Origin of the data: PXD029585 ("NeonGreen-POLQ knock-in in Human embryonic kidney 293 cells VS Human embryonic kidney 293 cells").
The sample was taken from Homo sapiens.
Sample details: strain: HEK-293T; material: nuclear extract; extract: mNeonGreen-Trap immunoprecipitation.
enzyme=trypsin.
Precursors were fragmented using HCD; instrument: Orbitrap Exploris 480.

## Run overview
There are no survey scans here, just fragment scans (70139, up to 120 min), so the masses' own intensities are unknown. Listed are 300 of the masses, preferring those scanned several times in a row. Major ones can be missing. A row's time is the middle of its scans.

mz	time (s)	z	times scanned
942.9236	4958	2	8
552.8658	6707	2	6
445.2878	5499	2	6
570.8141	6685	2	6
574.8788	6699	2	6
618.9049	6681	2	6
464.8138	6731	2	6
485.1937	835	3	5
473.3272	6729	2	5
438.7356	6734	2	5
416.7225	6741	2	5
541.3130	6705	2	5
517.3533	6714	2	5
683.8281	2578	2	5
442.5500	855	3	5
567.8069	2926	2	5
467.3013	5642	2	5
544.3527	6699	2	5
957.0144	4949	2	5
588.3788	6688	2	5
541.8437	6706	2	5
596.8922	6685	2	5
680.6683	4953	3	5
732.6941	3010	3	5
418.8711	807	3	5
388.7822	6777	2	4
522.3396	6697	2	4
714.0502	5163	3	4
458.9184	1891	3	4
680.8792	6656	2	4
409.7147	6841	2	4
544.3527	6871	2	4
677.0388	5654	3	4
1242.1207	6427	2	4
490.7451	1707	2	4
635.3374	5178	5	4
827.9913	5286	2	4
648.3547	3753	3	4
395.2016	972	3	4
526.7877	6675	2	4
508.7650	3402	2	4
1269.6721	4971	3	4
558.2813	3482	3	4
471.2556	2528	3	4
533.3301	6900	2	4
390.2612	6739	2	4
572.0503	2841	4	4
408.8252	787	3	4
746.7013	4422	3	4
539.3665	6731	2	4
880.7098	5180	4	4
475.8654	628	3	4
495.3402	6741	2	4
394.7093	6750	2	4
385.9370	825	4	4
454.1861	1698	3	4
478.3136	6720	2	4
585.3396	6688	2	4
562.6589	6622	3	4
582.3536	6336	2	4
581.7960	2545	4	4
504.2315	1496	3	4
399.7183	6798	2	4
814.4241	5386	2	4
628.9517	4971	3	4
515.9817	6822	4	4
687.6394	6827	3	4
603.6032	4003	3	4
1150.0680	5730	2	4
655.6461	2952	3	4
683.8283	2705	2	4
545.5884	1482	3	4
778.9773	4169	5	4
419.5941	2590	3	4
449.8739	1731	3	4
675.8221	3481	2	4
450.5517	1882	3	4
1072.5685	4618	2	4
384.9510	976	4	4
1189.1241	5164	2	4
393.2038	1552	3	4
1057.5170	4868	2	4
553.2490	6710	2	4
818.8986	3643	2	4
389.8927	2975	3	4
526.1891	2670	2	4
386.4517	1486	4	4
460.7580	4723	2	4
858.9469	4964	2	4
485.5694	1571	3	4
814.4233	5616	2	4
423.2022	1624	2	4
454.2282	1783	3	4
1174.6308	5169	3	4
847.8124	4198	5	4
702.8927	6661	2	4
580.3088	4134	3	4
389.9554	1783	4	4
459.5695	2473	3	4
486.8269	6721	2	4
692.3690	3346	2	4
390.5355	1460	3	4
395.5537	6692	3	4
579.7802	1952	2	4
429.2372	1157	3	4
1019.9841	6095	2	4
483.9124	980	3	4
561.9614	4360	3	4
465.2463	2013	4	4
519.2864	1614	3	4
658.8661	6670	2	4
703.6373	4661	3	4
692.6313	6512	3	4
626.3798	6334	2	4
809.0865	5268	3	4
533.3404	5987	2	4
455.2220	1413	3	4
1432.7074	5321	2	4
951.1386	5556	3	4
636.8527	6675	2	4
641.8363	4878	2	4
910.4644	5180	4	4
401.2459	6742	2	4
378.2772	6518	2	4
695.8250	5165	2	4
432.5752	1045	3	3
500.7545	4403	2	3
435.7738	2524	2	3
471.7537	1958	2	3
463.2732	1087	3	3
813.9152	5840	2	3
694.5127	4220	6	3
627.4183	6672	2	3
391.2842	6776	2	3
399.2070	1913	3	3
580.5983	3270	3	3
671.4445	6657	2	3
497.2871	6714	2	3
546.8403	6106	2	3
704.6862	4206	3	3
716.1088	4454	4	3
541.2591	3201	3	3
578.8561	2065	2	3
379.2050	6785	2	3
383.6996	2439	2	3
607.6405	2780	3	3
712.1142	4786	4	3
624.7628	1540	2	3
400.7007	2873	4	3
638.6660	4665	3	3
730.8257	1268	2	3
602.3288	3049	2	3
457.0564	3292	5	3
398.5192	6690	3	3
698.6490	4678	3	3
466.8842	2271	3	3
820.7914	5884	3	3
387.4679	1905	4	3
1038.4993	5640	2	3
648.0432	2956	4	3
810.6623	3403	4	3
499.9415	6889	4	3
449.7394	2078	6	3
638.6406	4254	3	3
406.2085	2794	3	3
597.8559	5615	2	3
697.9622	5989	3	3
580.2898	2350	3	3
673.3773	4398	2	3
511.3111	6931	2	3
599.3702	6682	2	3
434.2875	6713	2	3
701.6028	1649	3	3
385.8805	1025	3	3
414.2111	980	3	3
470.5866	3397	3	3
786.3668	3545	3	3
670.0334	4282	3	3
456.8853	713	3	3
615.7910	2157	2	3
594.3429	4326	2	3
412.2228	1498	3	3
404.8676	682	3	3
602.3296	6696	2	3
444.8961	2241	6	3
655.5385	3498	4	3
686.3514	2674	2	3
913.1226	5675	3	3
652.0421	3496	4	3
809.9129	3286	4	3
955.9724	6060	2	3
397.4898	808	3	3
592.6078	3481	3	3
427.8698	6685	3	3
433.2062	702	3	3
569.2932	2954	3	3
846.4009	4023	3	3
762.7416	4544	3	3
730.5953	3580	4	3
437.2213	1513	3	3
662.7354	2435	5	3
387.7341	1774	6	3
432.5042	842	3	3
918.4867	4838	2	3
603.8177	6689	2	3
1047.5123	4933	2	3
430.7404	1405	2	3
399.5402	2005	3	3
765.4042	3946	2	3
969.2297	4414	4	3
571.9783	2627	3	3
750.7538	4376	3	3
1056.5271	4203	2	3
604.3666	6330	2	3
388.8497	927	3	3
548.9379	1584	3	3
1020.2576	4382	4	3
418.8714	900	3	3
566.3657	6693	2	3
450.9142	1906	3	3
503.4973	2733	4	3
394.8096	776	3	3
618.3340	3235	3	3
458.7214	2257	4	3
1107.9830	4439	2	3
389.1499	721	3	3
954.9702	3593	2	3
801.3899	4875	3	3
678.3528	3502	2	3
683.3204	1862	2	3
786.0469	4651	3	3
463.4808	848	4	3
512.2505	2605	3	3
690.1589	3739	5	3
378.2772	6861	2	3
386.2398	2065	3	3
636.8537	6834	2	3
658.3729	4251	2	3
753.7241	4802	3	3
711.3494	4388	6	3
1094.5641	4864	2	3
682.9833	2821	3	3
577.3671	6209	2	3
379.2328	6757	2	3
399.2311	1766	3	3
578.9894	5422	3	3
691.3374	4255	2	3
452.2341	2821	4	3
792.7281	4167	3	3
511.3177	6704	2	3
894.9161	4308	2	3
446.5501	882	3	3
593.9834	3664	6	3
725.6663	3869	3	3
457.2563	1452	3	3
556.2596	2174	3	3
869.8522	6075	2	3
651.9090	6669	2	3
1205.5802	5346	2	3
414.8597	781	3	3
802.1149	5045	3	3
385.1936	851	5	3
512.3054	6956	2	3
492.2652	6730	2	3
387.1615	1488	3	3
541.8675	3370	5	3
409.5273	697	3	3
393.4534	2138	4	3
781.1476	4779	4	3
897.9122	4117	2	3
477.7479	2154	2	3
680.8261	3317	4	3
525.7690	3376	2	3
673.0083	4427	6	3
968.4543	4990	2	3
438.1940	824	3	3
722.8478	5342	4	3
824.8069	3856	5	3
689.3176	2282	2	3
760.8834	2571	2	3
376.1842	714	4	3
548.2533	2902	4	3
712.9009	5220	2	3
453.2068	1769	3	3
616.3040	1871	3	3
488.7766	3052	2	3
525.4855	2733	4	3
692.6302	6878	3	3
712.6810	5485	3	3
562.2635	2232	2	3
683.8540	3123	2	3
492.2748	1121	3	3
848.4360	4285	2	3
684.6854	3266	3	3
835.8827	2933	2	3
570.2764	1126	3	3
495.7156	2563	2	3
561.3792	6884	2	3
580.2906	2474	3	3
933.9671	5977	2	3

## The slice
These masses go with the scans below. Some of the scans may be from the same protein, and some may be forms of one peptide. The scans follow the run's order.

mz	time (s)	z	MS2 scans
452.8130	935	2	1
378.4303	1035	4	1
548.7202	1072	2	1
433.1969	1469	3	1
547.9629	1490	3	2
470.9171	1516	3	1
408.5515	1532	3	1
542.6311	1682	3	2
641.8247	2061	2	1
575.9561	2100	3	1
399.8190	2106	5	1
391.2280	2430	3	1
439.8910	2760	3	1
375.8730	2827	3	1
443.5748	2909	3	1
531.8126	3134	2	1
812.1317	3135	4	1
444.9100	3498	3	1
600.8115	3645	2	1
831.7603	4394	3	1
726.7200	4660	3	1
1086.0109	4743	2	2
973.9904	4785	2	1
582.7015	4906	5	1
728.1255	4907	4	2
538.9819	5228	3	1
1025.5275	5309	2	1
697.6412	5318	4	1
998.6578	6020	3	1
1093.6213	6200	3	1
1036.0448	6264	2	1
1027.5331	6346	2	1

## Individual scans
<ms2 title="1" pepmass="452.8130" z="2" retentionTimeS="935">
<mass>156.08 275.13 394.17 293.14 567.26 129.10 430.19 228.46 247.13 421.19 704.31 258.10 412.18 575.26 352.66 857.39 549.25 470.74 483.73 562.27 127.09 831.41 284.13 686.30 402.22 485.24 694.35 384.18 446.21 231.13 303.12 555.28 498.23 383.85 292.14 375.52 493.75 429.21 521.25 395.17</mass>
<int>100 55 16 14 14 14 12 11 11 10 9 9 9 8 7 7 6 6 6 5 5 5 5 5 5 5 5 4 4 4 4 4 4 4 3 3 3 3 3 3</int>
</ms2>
Best hit: no reliable match

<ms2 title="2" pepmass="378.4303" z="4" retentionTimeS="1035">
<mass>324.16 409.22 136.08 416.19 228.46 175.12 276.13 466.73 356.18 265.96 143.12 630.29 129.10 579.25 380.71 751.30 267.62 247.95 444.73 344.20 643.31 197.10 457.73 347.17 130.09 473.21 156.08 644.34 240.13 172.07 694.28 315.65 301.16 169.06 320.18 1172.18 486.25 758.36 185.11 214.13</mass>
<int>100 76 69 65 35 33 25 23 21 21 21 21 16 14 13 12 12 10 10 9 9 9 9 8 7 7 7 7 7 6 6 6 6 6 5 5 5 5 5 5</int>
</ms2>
Best hit: GRSDYDGIGSRGDR - 99%
Peaks accounted for: 175.12 is y1; 347.17 is y3; 324.16 is y6++; 380.71 is y7++; 409.22 is y8++; 466.73 is y9++; 214.13 is b2; 301.16 is b3; 416.19 is b4; 579.25 is b5; 694.28 is b6; 751.30 is b7; 630.29 is y6-NH3; 315.65 is y6-NH3++; 457.73 is y9-H2O++; 197.10 is b2-NH3; 136.08 is imm Y

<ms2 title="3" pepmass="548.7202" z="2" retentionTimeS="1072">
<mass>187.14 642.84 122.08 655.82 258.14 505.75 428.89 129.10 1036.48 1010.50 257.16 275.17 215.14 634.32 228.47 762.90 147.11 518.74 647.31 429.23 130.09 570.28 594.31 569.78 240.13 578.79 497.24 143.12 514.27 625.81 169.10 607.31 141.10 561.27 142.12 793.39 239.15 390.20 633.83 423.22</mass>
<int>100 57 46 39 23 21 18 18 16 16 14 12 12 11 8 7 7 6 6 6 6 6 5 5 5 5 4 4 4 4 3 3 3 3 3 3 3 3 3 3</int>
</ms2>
Best hit: no confident match

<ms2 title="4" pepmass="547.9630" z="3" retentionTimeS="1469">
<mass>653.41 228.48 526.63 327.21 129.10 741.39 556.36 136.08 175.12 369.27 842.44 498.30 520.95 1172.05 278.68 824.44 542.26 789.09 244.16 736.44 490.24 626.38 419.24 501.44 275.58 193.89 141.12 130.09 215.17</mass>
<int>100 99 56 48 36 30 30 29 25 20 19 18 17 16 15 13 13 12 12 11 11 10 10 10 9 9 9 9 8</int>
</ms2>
Best hit: RIVEQDTM(ox)PPKGVR - 99%
Peaks accounted for: 175.12 is y1; 556.36 is y5; 278.68 is y5++; 653.41 is y6; 327.21 is y6++; 498.30 is b4; 741.39 is b6; 842.44 is b7; 526.63 is prec-CH4SO+++

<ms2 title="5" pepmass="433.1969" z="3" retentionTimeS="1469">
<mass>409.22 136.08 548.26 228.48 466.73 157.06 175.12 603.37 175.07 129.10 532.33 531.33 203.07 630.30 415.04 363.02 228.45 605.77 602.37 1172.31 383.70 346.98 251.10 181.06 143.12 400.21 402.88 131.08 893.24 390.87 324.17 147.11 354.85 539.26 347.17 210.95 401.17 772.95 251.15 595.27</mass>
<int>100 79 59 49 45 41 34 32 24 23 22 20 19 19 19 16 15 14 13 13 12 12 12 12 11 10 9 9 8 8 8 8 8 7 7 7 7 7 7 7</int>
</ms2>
Relative to scan 2, this peptide measures about 213.12 Da lighter. Recurring here: that scan's y1, y3, y6++, y8++ and y9++. Shifted by that mass: that scan's b4 to 203.07 (b2 here).
Best hit: SDYDGIGSRGDR - 99%
Peaks accounted for: 175.12 is y1; 347.17 is y3; 324.17 is y6++; 409.22 is y8++; 466.73 is y9++; 548.26 is y10++; 605.77 is y11++; 203.07 is b2; 630.30 is y6-NH3; 400.21 is y8-H2O++; 539.26 is y10-H2O++; 175.07 is a2; 136.08 is imm Y

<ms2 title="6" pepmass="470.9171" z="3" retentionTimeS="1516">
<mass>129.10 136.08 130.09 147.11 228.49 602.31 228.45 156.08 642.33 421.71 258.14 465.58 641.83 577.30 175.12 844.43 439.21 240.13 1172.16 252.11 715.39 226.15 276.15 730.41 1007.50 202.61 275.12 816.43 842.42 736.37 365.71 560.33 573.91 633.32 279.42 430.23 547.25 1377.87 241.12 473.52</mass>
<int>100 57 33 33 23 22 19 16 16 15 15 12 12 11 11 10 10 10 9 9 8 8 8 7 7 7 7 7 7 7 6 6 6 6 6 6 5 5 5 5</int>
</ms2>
Best hit: KEFRNPSIYEK - 99%
Peaks accounted for: 147.11 is y1; 276.15 is y2; 439.21 is y3; 736.37 is y6; 577.30 is y9++; 641.83 is y10++; 258.14 is b2; 430.23 is b7++; 129.10 is y1-H2O; 130.09 is y1-NH3; 633.32 is y10-NH3++; 240.13 is b2-H2O; 241.12 is b2-NH3; 842.42 is b7-NH3; 421.71 is b7-NH3++; 136.08 is imm Y; 642.33 is y10++ isotope

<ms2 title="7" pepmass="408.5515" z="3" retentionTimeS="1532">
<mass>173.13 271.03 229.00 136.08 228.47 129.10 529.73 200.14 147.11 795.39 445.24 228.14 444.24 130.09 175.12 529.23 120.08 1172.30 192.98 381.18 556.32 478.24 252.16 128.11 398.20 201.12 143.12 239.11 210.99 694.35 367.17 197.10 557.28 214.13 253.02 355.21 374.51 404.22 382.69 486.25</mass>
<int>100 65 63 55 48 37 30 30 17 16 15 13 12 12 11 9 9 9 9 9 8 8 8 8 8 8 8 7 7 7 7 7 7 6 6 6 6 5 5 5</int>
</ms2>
Best hit: SINITHAMAHK at M+1 - 99%
Peaks accounted for: 147.11 is y1; 355.21 is y3; 486.25 is y4; 557.28 is y5; 694.35 is y6; 795.39 is y7; 398.20 is y7++; 201.12 is b2; 129.10 is y1-H2O; 130.09 is y1-NH3; 173.13 is a2

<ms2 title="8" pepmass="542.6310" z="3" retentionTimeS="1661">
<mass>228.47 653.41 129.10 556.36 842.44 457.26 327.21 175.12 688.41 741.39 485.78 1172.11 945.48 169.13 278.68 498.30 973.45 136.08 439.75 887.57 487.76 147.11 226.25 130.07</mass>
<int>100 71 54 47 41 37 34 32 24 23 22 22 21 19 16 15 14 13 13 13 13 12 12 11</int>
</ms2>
Against scan 4, the neutral mass is about 16.00 Da lighter. The peaks in common include scan 4's b4, b6, b7, y1, y5, y5++, y6 and y6++.
Best hit: RIVEQDTMPPKGVR - 90%
Peaks accounted for: 175.12 is y1; 556.36 is y5; 278.68 is y5++; 653.41 is y6; 327.21 is y6++; 498.30 is b4; 741.39 is b6; 842.44 is b7

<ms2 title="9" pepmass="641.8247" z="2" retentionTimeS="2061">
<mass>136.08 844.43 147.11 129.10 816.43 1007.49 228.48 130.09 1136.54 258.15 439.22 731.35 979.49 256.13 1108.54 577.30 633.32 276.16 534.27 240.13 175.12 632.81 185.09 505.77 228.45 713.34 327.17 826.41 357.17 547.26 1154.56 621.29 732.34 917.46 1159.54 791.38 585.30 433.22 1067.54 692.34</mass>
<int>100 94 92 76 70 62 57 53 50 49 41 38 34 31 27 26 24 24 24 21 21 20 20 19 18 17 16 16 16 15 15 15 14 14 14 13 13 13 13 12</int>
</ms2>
Compared with scan 6, this peptide measures about 128.09 Da lighter. The peaks in common include that scan's y1, y2, y3 and y9++.
Best hit: EFRNPSIYEK - 99%
Peaks accounted for: 147.11 is y1; 276.16 is y2; 439.22 is y3; 577.30 is y9++; 433.22 is b3; 547.26 is b4; 731.35 is b6; 844.43 is b7; 1007.49 is b8; 1136.54 is b9; 129.10 is y1-H2O; 130.09 is y1-NH3; 258.15 is y2-H2O; 713.34 is b6-H2O; 357.17 is b6-H2O++; 826.41 is b7-H2O; 816.43 is a7; 1108.54 is a9; 632.81 is prec-H2O++; 633.32 is prec-NH3++; 185.09 is PS internal; 136.08 is imm Y

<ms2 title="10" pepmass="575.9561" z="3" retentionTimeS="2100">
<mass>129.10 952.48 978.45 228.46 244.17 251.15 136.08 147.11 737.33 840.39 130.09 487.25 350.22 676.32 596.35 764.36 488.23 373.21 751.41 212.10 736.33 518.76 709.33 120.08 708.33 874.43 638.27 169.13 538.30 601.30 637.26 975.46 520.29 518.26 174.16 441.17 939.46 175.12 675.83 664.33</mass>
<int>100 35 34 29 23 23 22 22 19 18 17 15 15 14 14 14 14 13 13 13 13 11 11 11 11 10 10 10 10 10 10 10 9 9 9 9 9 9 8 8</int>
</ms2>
Best hit: IHVSTVNPNYNGGEPK - 99%
Peaks accounted for: 147.11 is y1; 244.17 is y2; 373.21 is y3; 487.25 is y5; 601.30 is y6; 764.36 is y7; 975.46 is y9; 488.23 is y9++; 251.15 is b2; 350.22 is b3; 538.30 is b5; 751.41 is b7; 129.10 is y1-H2O; 130.09 is y1-NH3; 520.29 is b5-H2O; 136.08 is imm Y

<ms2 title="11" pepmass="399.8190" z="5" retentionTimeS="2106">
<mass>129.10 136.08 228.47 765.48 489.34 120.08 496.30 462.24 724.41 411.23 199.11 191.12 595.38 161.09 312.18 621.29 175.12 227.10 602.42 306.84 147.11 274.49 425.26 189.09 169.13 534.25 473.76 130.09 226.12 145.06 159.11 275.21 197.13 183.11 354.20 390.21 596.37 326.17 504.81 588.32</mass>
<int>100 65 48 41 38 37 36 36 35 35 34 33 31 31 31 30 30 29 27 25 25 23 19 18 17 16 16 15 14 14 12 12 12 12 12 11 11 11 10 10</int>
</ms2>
Best hit: AFKDTGKTPVEPEVAIHR - 90%
Peaks accounted for: 175.12 is y1; 312.18 is y2; 425.26 is y3; 496.30 is y4; 595.38 is y5; 724.41 is y6; 411.23 is y7++; 274.49 is y7+++; 473.76 is b9++; 191.12 is a2; 326.17 is PVE internal; 120.08 is imm F

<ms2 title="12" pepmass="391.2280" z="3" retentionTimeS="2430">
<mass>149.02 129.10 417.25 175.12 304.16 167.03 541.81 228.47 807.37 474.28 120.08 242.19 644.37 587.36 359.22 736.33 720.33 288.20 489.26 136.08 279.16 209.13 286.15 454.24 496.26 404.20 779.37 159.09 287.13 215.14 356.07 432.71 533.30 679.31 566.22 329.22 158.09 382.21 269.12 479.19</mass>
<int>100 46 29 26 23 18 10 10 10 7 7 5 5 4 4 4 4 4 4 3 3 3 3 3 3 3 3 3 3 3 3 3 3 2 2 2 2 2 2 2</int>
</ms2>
Best hit: unknown

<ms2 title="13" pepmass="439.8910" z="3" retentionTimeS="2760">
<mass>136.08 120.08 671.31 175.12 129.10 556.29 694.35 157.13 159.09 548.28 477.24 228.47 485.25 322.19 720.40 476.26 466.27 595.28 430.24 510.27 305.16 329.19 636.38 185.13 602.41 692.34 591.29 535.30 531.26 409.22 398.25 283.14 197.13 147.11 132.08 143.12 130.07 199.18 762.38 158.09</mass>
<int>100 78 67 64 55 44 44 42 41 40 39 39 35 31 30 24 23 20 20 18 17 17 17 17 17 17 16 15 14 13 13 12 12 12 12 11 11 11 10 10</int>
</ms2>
Best hit: KANYAVDAYFR - 99%
Peaks accounted for: 175.12 is y1; 322.19 is y2; 485.25 is y3; 556.29 is y4; 671.31 is y5; 595.28 is y10++; 477.24 is b4; 548.28 is b5; 762.38 is b7; 158.09 is y1-NH3; 305.16 is y2-NH3; 531.26 is b5-NH3; 120.08 is imm F; 136.08 is imm Y

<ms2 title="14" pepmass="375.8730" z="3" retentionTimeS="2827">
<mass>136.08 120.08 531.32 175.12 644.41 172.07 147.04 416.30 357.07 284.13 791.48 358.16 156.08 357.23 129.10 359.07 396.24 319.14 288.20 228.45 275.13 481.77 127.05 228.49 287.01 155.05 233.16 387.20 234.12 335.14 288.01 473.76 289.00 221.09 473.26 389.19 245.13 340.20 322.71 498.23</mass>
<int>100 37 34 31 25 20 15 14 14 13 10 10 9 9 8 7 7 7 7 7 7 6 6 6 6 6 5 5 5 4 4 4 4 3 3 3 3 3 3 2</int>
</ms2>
Best hit: YGNFIDKLR - 99%
Peaks accounted for: 175.12 is y1; 288.20 is y2; 416.30 is y3; 531.32 is y4; 644.41 is y5; 322.71 is y5++; 791.48 is y6; 396.24 is y6++; 481.77 is y8++; 221.09 is b2; 335.14 is b3; 473.26 is y8-NH3++; 172.07 is GN internal; 319.14 is GNF internal; 120.08 is imm F; 136.08 is imm Y; 473.76 is y8-NH3++ isotope

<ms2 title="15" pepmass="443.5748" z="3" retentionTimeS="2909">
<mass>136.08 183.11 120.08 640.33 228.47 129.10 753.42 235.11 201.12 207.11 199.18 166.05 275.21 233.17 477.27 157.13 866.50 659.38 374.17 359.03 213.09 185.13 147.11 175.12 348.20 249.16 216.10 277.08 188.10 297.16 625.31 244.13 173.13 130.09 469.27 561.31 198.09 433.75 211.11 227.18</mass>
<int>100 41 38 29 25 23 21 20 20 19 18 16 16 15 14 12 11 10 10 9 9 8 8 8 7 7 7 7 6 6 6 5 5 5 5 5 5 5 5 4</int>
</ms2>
Best hit: EVYALLYSDKK - 99%
Peaks accounted for: 147.11 is y1; 275.21 is y2; 477.27 is y4; 640.33 is y5; 753.42 is y6; 866.50 is y7; 433.75 is y7++; 469.27 is y8++; 129.10 is y1-H2O; 130.09 is y1-NH3; 211.11 is b2-H2O; 374.17 is b3-H2O; 201.12 is a2; 157.13 is AL-CO internal; 185.13 is AL internal; 199.18 is LL-CO internal; 207.11 is YA-CO internal; 227.18 is LL internal; 235.11 is YA internal; 244.13 is DK internal; 136.08 is imm Y

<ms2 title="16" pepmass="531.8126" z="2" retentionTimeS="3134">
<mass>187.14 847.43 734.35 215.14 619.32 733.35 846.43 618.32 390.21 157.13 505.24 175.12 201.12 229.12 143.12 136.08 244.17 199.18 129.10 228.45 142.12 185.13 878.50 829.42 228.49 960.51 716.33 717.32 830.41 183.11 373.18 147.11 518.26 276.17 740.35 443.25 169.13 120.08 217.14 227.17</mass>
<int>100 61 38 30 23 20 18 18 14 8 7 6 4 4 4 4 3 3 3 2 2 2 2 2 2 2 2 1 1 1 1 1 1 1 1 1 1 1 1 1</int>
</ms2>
Best hit: no reliable match
Some peaks fit a peptide that may have been co-isolated: TLLDIDNTR (2+, m/z 530.78): 175.12 is y1; 215.14 is b2; 276.17 is y2; 390.21 is y3; 443.25 is b4; 505.24 is y4; 618.32 is y5; 733.35 is y6; 846.43 is y7

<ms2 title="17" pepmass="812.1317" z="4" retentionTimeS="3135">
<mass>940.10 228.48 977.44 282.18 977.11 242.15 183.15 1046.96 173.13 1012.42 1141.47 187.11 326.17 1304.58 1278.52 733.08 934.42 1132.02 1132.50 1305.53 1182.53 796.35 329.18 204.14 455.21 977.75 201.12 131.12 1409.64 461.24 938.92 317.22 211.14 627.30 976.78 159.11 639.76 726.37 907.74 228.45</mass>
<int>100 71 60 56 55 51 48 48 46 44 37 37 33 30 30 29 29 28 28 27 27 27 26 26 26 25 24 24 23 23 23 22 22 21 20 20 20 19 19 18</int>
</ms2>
Best hit: VSIQPLDETAVTDKENNLHESEYGDQEGK - 99%
Peaks accounted for: 204.14 is y2; 461.24 is y4; 796.35 is y7; 1012.42 is y9; 1141.47 is y10; 1278.52 is y11; 639.76 is y11++; 938.92 is y16++; 1046.96 is y18++; 1132.02 is y20++; 1182.53 is y21++; 1304.58 is y23++; 907.74 is y24+++; 1409.64 is y25++; 940.10 is y25+++; 187.11 is b2; 282.18 is b3-H2O; 159.11 is a2; 173.13 is SI-CO internal; 183.15 is PL-CO internal; 201.12 is SI internal; 211.14 is PL internal; 242.15 is IQ internal; 326.17 is PLD internal; 329.18 is SIQ internal; 455.21 is PLDE internal; 627.30 is PLDETA internal

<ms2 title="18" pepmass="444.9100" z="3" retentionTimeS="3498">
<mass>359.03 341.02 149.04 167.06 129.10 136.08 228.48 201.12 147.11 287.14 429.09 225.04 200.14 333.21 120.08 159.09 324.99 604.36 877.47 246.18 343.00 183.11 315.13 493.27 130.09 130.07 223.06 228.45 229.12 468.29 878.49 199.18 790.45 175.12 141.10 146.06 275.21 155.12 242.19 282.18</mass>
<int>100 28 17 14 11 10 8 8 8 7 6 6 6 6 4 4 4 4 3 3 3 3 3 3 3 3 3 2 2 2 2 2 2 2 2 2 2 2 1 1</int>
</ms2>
Best hit: NLDLSWSELKK - 90%
Peaks accounted for: 147.11 is y1; 275.21 is y2; 604.36 is y5; 790.45 is y6; 877.47 is y7; 129.10 is y1-H2O; 130.09 is y1-NH3; 200.14 is a2; 159.09 is imm W

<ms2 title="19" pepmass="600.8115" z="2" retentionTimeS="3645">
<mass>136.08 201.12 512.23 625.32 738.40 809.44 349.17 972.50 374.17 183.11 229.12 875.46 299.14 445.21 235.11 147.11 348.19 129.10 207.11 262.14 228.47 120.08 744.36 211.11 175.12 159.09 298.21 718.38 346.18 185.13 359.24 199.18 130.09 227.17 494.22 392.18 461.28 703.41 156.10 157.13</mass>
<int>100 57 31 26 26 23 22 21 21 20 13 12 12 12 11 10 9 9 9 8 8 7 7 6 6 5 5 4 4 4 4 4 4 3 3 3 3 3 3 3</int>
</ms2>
Relative to scan 15, the neutral mass is about 128.09 Da lighter. The peaks in common include that scan's y1. Shifted by that mass: that scan's y4 to 349.17 (y3 here), y5 to 512.23 (y4 here), y6 to 625.32 (y5 here), y7 to 738.40 (y6 here).
Best hit: EVYALLYSDK - 99%
Peaks accounted for: 147.11 is y1; 262.14 is y2; 349.17 is y3; 512.23 is y4; 625.32 is y5; 738.40 is y6; 809.44 is y7; 972.50 is y8; 229.12 is b2; 392.18 is b3; 129.10 is y1-H2O; 130.09 is y1-NH3; 494.22 is y4-H2O; 211.11 is b2-H2O; 374.17 is b3-H2O; 445.21 is b4-H2O; 201.12 is a2; 157.13 is AL-CO internal; 185.13 is AL internal; 199.18 is LL-CO internal; 207.11 is YA-CO internal; 227.17 is LL internal; 235.11 is YA internal; 298.21 is ALL internal; 348.19 is YAL internal; 461.28 is YALL internal; 136.08 is imm Y

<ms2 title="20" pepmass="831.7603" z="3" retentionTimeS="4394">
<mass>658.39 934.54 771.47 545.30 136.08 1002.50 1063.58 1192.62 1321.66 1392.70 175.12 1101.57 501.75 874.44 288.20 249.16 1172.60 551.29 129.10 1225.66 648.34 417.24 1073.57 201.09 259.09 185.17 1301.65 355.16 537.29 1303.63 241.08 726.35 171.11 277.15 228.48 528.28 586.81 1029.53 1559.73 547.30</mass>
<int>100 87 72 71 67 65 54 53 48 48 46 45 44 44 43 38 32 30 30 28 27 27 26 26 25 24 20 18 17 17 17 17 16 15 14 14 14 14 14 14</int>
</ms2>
Best hit: LYNRTPEQVAEEEYLLQELR - 99%
Peaks accounted for: 175.12 is y1; 288.20 is y2; 417.24 is y3; 545.30 is y4; 658.39 is y5; 771.47 is y6; 934.54 is y7; 1063.58 is y8; 1192.62 is y9; 1321.66 is y10; 1392.70 is y11; 277.15 is b2; 547.30 is b4; 648.34 is b5; 874.44 is b7; 1002.50 is b8; 501.75 is b8++; 1101.57 is b9; 551.29 is b9++; 1172.60 is b10; 586.81 is b10++; 1301.65 is b11; 1559.73 is b13; 528.28 is y4-NH3; 249.16 is a2; 1073.57 is a9; 171.11 is VA internal; 201.09 is AE internal; 241.08 is EE-H2O internal; 259.09 is EE internal; 355.16 is PEQ internal; 136.08 is imm Y

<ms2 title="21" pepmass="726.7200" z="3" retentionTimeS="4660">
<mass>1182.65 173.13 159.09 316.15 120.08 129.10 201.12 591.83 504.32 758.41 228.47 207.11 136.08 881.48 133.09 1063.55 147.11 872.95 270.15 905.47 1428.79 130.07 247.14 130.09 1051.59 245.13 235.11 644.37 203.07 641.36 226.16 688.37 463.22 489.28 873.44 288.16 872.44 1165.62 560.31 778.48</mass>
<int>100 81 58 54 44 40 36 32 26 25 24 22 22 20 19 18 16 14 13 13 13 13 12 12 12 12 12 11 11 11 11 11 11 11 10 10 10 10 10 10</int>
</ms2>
Best hit: SLSFSEVFVPDLVNGPTNKK - 90%
Peaks accounted for: 147.11 is y1; 644.37 is y6; 758.41 is y7; 1182.65 is y11; 591.83 is y11++; 641.36 is y12++; 1428.79 is y13; 201.12 is b2; 288.16 is b3; 129.10 is y1-H2O; 130.09 is y1-NH3; 1165.62 is y11-NH3; 270.15 is b3-H2O; 173.13 is a2; 207.11 is SF-CO internal; 235.11 is SF internal; 247.14 is VF internal; 316.15 is SEV internal; 463.22 is FSEV internal; 120.08 is imm F

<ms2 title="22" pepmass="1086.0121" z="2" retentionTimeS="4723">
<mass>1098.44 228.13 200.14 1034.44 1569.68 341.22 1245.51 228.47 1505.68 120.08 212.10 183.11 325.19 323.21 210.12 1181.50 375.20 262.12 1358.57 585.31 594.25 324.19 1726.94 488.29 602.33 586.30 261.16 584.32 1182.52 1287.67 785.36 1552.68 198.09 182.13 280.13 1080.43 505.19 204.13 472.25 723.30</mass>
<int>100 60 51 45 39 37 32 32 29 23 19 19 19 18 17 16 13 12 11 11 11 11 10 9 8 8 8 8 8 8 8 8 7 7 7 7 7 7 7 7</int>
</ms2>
Best hit: no peptide assigned

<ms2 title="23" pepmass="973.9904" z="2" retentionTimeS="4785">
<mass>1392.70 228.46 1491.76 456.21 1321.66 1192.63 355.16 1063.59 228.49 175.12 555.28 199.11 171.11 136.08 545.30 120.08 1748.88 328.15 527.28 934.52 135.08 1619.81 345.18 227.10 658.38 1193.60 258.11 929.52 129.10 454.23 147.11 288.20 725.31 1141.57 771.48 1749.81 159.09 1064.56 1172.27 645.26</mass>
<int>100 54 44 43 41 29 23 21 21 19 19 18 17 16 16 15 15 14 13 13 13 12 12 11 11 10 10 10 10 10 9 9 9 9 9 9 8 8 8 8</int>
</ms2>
Compared with scan 20, the neutral mass is about 546.29 Da lighter. The peaks in common include scan 20's y4, y5, y6, y7, y8, y9, y10 and y11. Moved by the same mass: scan 20's b7 to 328.15 (b3 here), b8 to 456.21 (b4 here), b9 to 555.28 (b5 here).
Best hit: TPEQVAEEEYLLQELR - 99%
Peaks accounted for: 175.12 is y1; 288.20 is y2; 545.30 is y4; 658.38 is y5; 771.48 is y6; 934.52 is y7; 1063.59 is y8; 1192.63 is y9; 1321.66 is y10; 1392.70 is y11; 1491.76 is y12; 1619.81 is y13; 1748.88 is y14; 199.11 is b2; 328.15 is b3; 456.21 is b4; 555.28 is b5; 171.11 is a2; 527.28 is a5; 227.10 is PE internal; 258.11 is EQ internal; 355.16 is PEQ internal; 454.23 is PEQV internal; 136.08 is imm Y

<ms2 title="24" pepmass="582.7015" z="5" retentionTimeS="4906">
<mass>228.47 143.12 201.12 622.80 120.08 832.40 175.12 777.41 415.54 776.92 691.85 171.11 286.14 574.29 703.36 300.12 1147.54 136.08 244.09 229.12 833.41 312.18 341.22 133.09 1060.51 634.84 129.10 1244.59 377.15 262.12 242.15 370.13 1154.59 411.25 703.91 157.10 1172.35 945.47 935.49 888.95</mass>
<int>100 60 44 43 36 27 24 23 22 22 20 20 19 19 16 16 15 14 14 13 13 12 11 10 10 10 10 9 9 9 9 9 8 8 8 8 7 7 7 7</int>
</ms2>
Best hit: GLDISNVKHVINFDLPSDIEEYVHR - 99%
Peaks accounted for: 175.12 is y1; 312.18 is y2; 411.25 is y3; 703.36 is y5; 832.40 is y6; 1060.51 is y8; 1147.54 is y9; 1244.59 is y10; 622.80 is y10++; 415.54 is y10+++; 171.11 is b2; 286.14 is b3; 776.92 is b14++; 143.12 is a2; 201.12 is IS internal; 229.12 is LD internal; 262.12 is NF internal; 300.12 is PSD internal; 377.15 is NFD internal; 120.08 is imm F; 136.08 is imm Y; 777.41 is b14++ isotope

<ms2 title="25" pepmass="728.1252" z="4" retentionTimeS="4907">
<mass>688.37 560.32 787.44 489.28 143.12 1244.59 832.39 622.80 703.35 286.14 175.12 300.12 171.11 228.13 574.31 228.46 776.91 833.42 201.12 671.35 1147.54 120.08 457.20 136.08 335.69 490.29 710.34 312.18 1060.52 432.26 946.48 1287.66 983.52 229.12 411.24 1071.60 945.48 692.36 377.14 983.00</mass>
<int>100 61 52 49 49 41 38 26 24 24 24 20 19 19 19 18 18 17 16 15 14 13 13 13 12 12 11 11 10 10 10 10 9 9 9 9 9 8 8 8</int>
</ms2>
The same neutral mass as scan 24, at another charge and at about the same time. Recurring here: scan 24's y2, y3, y5, y6, y8, y9, y10 and y10++.
Best hit: GLDISNVKHVINFDLPSDIEEYVHR - 99%
Peaks accounted for: 175.12 is y1; 312.18 is y2; 411.24 is y3; 574.31 is y4; 703.35 is y5; 832.39 is y6; 945.48 is y7; 1060.52 is y8; 1147.54 is y9; 1244.59 is y10; 622.80 is y10++; 171.11 is b2; 286.14 is b3; 776.91 is b14++; 983.00 is b18++; 143.12 is a2; 201.12 is IS internal; 228.13 is IN internal; 300.12 is PSD internal; 377.14 is NFD internal; 120.08 is imm F; 136.08 is imm Y; 946.48 is y7 isotope

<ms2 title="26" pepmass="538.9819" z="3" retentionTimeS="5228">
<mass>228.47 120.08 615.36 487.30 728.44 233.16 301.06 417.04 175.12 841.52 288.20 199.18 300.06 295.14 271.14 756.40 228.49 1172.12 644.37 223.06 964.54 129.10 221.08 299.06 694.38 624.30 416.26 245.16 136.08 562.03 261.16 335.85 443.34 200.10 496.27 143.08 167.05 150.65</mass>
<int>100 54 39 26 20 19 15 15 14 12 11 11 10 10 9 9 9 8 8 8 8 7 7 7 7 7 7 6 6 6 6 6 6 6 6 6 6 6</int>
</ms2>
Best hit: AAQLTAFALLQAQLR - 99%
Peaks accounted for: 175.12 is y1; 288.20 is y2; 416.26 is y3; 487.30 is y4; 615.36 is y5; 728.44 is y6; 841.52 is y7; 143.08 is b2; 271.14 is b3; 756.40 is b8-H2O; 120.08 is imm F

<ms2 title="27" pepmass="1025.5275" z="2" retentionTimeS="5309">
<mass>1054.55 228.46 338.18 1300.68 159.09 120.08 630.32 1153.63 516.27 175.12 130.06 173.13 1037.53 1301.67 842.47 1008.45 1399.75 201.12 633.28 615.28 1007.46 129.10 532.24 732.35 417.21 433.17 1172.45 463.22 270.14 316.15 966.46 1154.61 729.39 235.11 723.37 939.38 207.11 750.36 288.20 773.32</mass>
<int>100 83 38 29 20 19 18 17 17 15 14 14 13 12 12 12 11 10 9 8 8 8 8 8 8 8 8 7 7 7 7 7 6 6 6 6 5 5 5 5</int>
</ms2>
Against scan 21, this peptide measures about 128.10 Da lighter. Recurring here: that scan's b2. Shifted by that mass: that scan's y6 to 516.27 (y5 here), y7 to 630.32 (y6 here), y11 to 1054.55 (y10 here), y13 to 1300.68 (y12 here).
Best hit: SLSFSEVFVPDLVNGPTNK - 99%
Peaks accounted for: 516.27 is y5; 630.32 is y6; 729.39 is y7; 842.47 is y8; 1054.55 is y10; 1153.63 is y11; 1300.68 is y12; 1399.75 is y13; 201.12 is b2; 750.36 is b7; 129.10 is y1-H2O; 1037.53 is y10-NH3; 270.14 is b3-H2O; 417.21 is b4-H2O; 633.28 is b6-H2O; 732.35 is b7-H2O; 173.13 is a2; 207.11 is SF-CO internal; 235.11 is SF internal; 316.15 is SEV internal; 463.22 is FSEV internal; 120.08 is imm F

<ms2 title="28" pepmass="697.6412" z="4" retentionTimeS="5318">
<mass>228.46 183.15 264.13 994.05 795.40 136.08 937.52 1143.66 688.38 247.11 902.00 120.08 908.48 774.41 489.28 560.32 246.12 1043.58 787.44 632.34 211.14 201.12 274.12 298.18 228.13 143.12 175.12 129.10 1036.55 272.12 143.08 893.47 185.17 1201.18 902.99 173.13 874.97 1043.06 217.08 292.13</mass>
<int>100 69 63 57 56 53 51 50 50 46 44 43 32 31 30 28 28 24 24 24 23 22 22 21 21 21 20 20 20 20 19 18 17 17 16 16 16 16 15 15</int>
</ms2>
Best hit: QYPISLVLAPTRELAVQIYEEARK - 90%
Peaks accounted for: 632.34 is y5; 795.40 is y6; 908.48 is y7; 1036.55 is y8; 902.00 is y15++; 937.52 is y16++; 994.05 is y17++; 1043.58 is y18++; 1143.66 is y20++; 292.13 is b2; 129.10 is y1-H2O; 893.47 is y15-NH3++; 274.12 is b2-H2O; 264.13 is a2; 173.13 is IS-CO internal; 183.15 is PI-CO internal; 201.12 is IS internal; 211.14 is PI internal; 228.13 is VQ internal; 298.18 is PIS internal; 136.08 is imm Y

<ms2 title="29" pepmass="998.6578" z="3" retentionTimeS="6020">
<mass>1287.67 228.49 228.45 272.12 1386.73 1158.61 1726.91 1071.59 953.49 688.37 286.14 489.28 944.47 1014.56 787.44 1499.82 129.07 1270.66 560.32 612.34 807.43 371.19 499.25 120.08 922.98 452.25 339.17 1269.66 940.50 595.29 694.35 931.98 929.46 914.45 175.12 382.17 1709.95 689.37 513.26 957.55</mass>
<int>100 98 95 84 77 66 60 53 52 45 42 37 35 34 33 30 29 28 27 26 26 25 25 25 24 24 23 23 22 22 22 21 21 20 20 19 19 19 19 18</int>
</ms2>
Best hit: unassigned

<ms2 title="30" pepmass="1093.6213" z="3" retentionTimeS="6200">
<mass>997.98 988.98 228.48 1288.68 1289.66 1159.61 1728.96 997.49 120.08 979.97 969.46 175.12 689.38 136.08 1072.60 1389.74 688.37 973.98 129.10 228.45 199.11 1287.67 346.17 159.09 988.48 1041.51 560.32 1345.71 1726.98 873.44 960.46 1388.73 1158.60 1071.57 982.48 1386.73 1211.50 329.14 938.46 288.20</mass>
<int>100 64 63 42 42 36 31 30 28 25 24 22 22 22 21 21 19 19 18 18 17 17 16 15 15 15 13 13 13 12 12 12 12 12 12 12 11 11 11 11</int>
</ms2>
Best hit: no confident match

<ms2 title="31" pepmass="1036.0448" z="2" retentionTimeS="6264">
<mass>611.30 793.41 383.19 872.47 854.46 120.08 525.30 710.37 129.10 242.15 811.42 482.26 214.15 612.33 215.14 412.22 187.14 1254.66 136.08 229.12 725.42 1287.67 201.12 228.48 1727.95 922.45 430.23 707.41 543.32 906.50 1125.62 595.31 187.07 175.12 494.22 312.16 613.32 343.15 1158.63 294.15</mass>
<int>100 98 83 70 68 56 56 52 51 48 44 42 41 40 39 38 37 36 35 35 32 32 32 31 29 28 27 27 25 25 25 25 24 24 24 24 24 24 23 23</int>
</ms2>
Best hit: QITSISIEPGVEVEVTIADA - 90%
Peaks accounted for: 242.15 is b2; 430.23 is b4; 543.32 is b5; 872.47 is b8; 1125.62 is b11; 1254.66 is b12; 187.07 is y2-H2O; 412.22 is b4-H2O; 525.30 is b5-H2O; 613.32 is b6-NH3; 725.42 is b7-H2O; 854.46 is b8-H2O; 214.15 is a2; 383.19 is EPGV internal; 482.26 is PGVEV internal; 611.30 is PGVEVE internal

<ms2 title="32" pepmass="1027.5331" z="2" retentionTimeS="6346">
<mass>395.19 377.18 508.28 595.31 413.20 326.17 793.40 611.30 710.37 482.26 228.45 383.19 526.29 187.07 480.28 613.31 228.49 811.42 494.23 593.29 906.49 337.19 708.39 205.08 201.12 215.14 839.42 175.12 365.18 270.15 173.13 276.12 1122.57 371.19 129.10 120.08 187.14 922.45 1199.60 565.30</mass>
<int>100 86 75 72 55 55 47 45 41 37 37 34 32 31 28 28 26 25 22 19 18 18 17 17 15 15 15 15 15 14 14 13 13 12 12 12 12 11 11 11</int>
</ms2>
Best hit: (pyro)-QITSISIEPGVEVEVTIADA - 90%
Peaks accounted for: 205.08 is y2; 276.12 is y3; 326.17 is b3; 413.20 is b4; 526.29 is b5; 613.31 is b6; 187.07 is y2-H2O; 371.19 is y4-H2O; 395.19 is b4-H2O; 508.28 is b5-H2O; 595.31 is b6-H2O; 708.39 is b7-H2O; 173.13 is SI-CO internal; 187.14 is IT-CO internal; 201.12 is SI internal; 215.14 is IT internal; 383.19 is EPGV internal; 482.26 is PGVEV internal; 611.30 is PGVEVE internal

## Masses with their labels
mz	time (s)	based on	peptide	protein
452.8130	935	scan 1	unknown	-
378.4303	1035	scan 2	GRSDYDGIGSRGDR	DDX3X
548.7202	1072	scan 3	unknown	-
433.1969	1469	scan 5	SDYDGIGSRGDR	DDX3X
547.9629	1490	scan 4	RIVEQDTM(ox)PPKGVR	DDX3X (or a close relative)
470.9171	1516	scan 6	KEFRNPSIYEK	SAP30BP
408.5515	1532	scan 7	SINITHAMAHK at M+1	EXO1
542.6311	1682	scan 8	RIVEQDTMPPKGVR	DDX3X (or a close relative)
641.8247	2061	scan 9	EFRNPSIYEK	SAP30BP
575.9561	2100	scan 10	IHVSTVNPNYNGGEPK	HOXC4
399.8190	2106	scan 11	AFKDTGKTPVEPEVAIHR	RPS20
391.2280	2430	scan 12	unknown	-
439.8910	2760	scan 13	KANYAVDAYFR	SMARCA5 (or a close relative)
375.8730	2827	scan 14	YGNFIDKLR	GTPBP10
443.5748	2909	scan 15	EVYALLYSDKK	DMAP1
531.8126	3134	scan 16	unknown	-
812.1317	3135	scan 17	VSIQPLDETAVTDKENNLHESEYGDQEGK	EXO1
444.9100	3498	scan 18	NLDLSWSELKK	NUP160
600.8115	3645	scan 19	EVYALLYSDK	DMAP1
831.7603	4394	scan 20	LYNRTPEQVAEEEYLLQELR	DMAP1
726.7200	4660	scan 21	SLSFSEVFVPDLVNGPTNKK	EXO1
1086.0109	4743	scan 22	unknown	-
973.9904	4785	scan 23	TPEQVAEEEYLLQELR	DMAP1
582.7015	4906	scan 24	GLDISNVKHVINFDLPSDIEEYVHR	DDX3X
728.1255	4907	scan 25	GLDISNVKHVINFDLPSDIEEYVHR	DDX3X
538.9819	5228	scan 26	AAQLTAFALLQAQLR	NCBP2AS2
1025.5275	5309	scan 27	SLSFSEVFVPDLVNGPTNK	EXO1
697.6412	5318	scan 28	QYPISLVLAPTRELAVQIYEEARK	DDX3X (or a close relative)
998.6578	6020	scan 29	unknown	-
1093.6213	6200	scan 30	unknown	-
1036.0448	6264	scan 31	QITSISIEPGVEVEVTIADA	RPS20
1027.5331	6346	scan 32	(pyro)-QITSISIEPGVEVEVTIADA	RPS20

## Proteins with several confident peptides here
- Scans 2, 4, 5, 8, 24, 25 and 28: 5 peptides of ATP-dependent RNA helicase DDX3X (DDX3X, O00571). These scans cover residues 100-113, 265-288, 363-376 and 504-528 of its 662 residues. 2 of the peptides could also come from a close relative.
- Scans 6 and 9: 2 peptides of SAP30-binding protein (SAP30BP, Q9UHR5). These scans cover residues 157-167 of its 308 residues.
- Scans 7, 17, 21 and 27: 4 peptides of Exonuclease 1 (EXO1, Q9UQ84). These scans cover residues 122-132, 452-471 and 520-548 of its 846 residues.
- Scans 11, 31 and 32: 2 peptides of Small ribosomal subunit protein uS10 (RPS20, P60866). These scans cover residues 2-19 and 100-119 of its 119 residues.
- Scans 15, 19, 20 and 23: 4 peptides of DNA methyltransferase 1-associated protein 1 (DMAP1, Q9NPF5). These scans cover residues 56-66 and 233-252 of its 467 residues.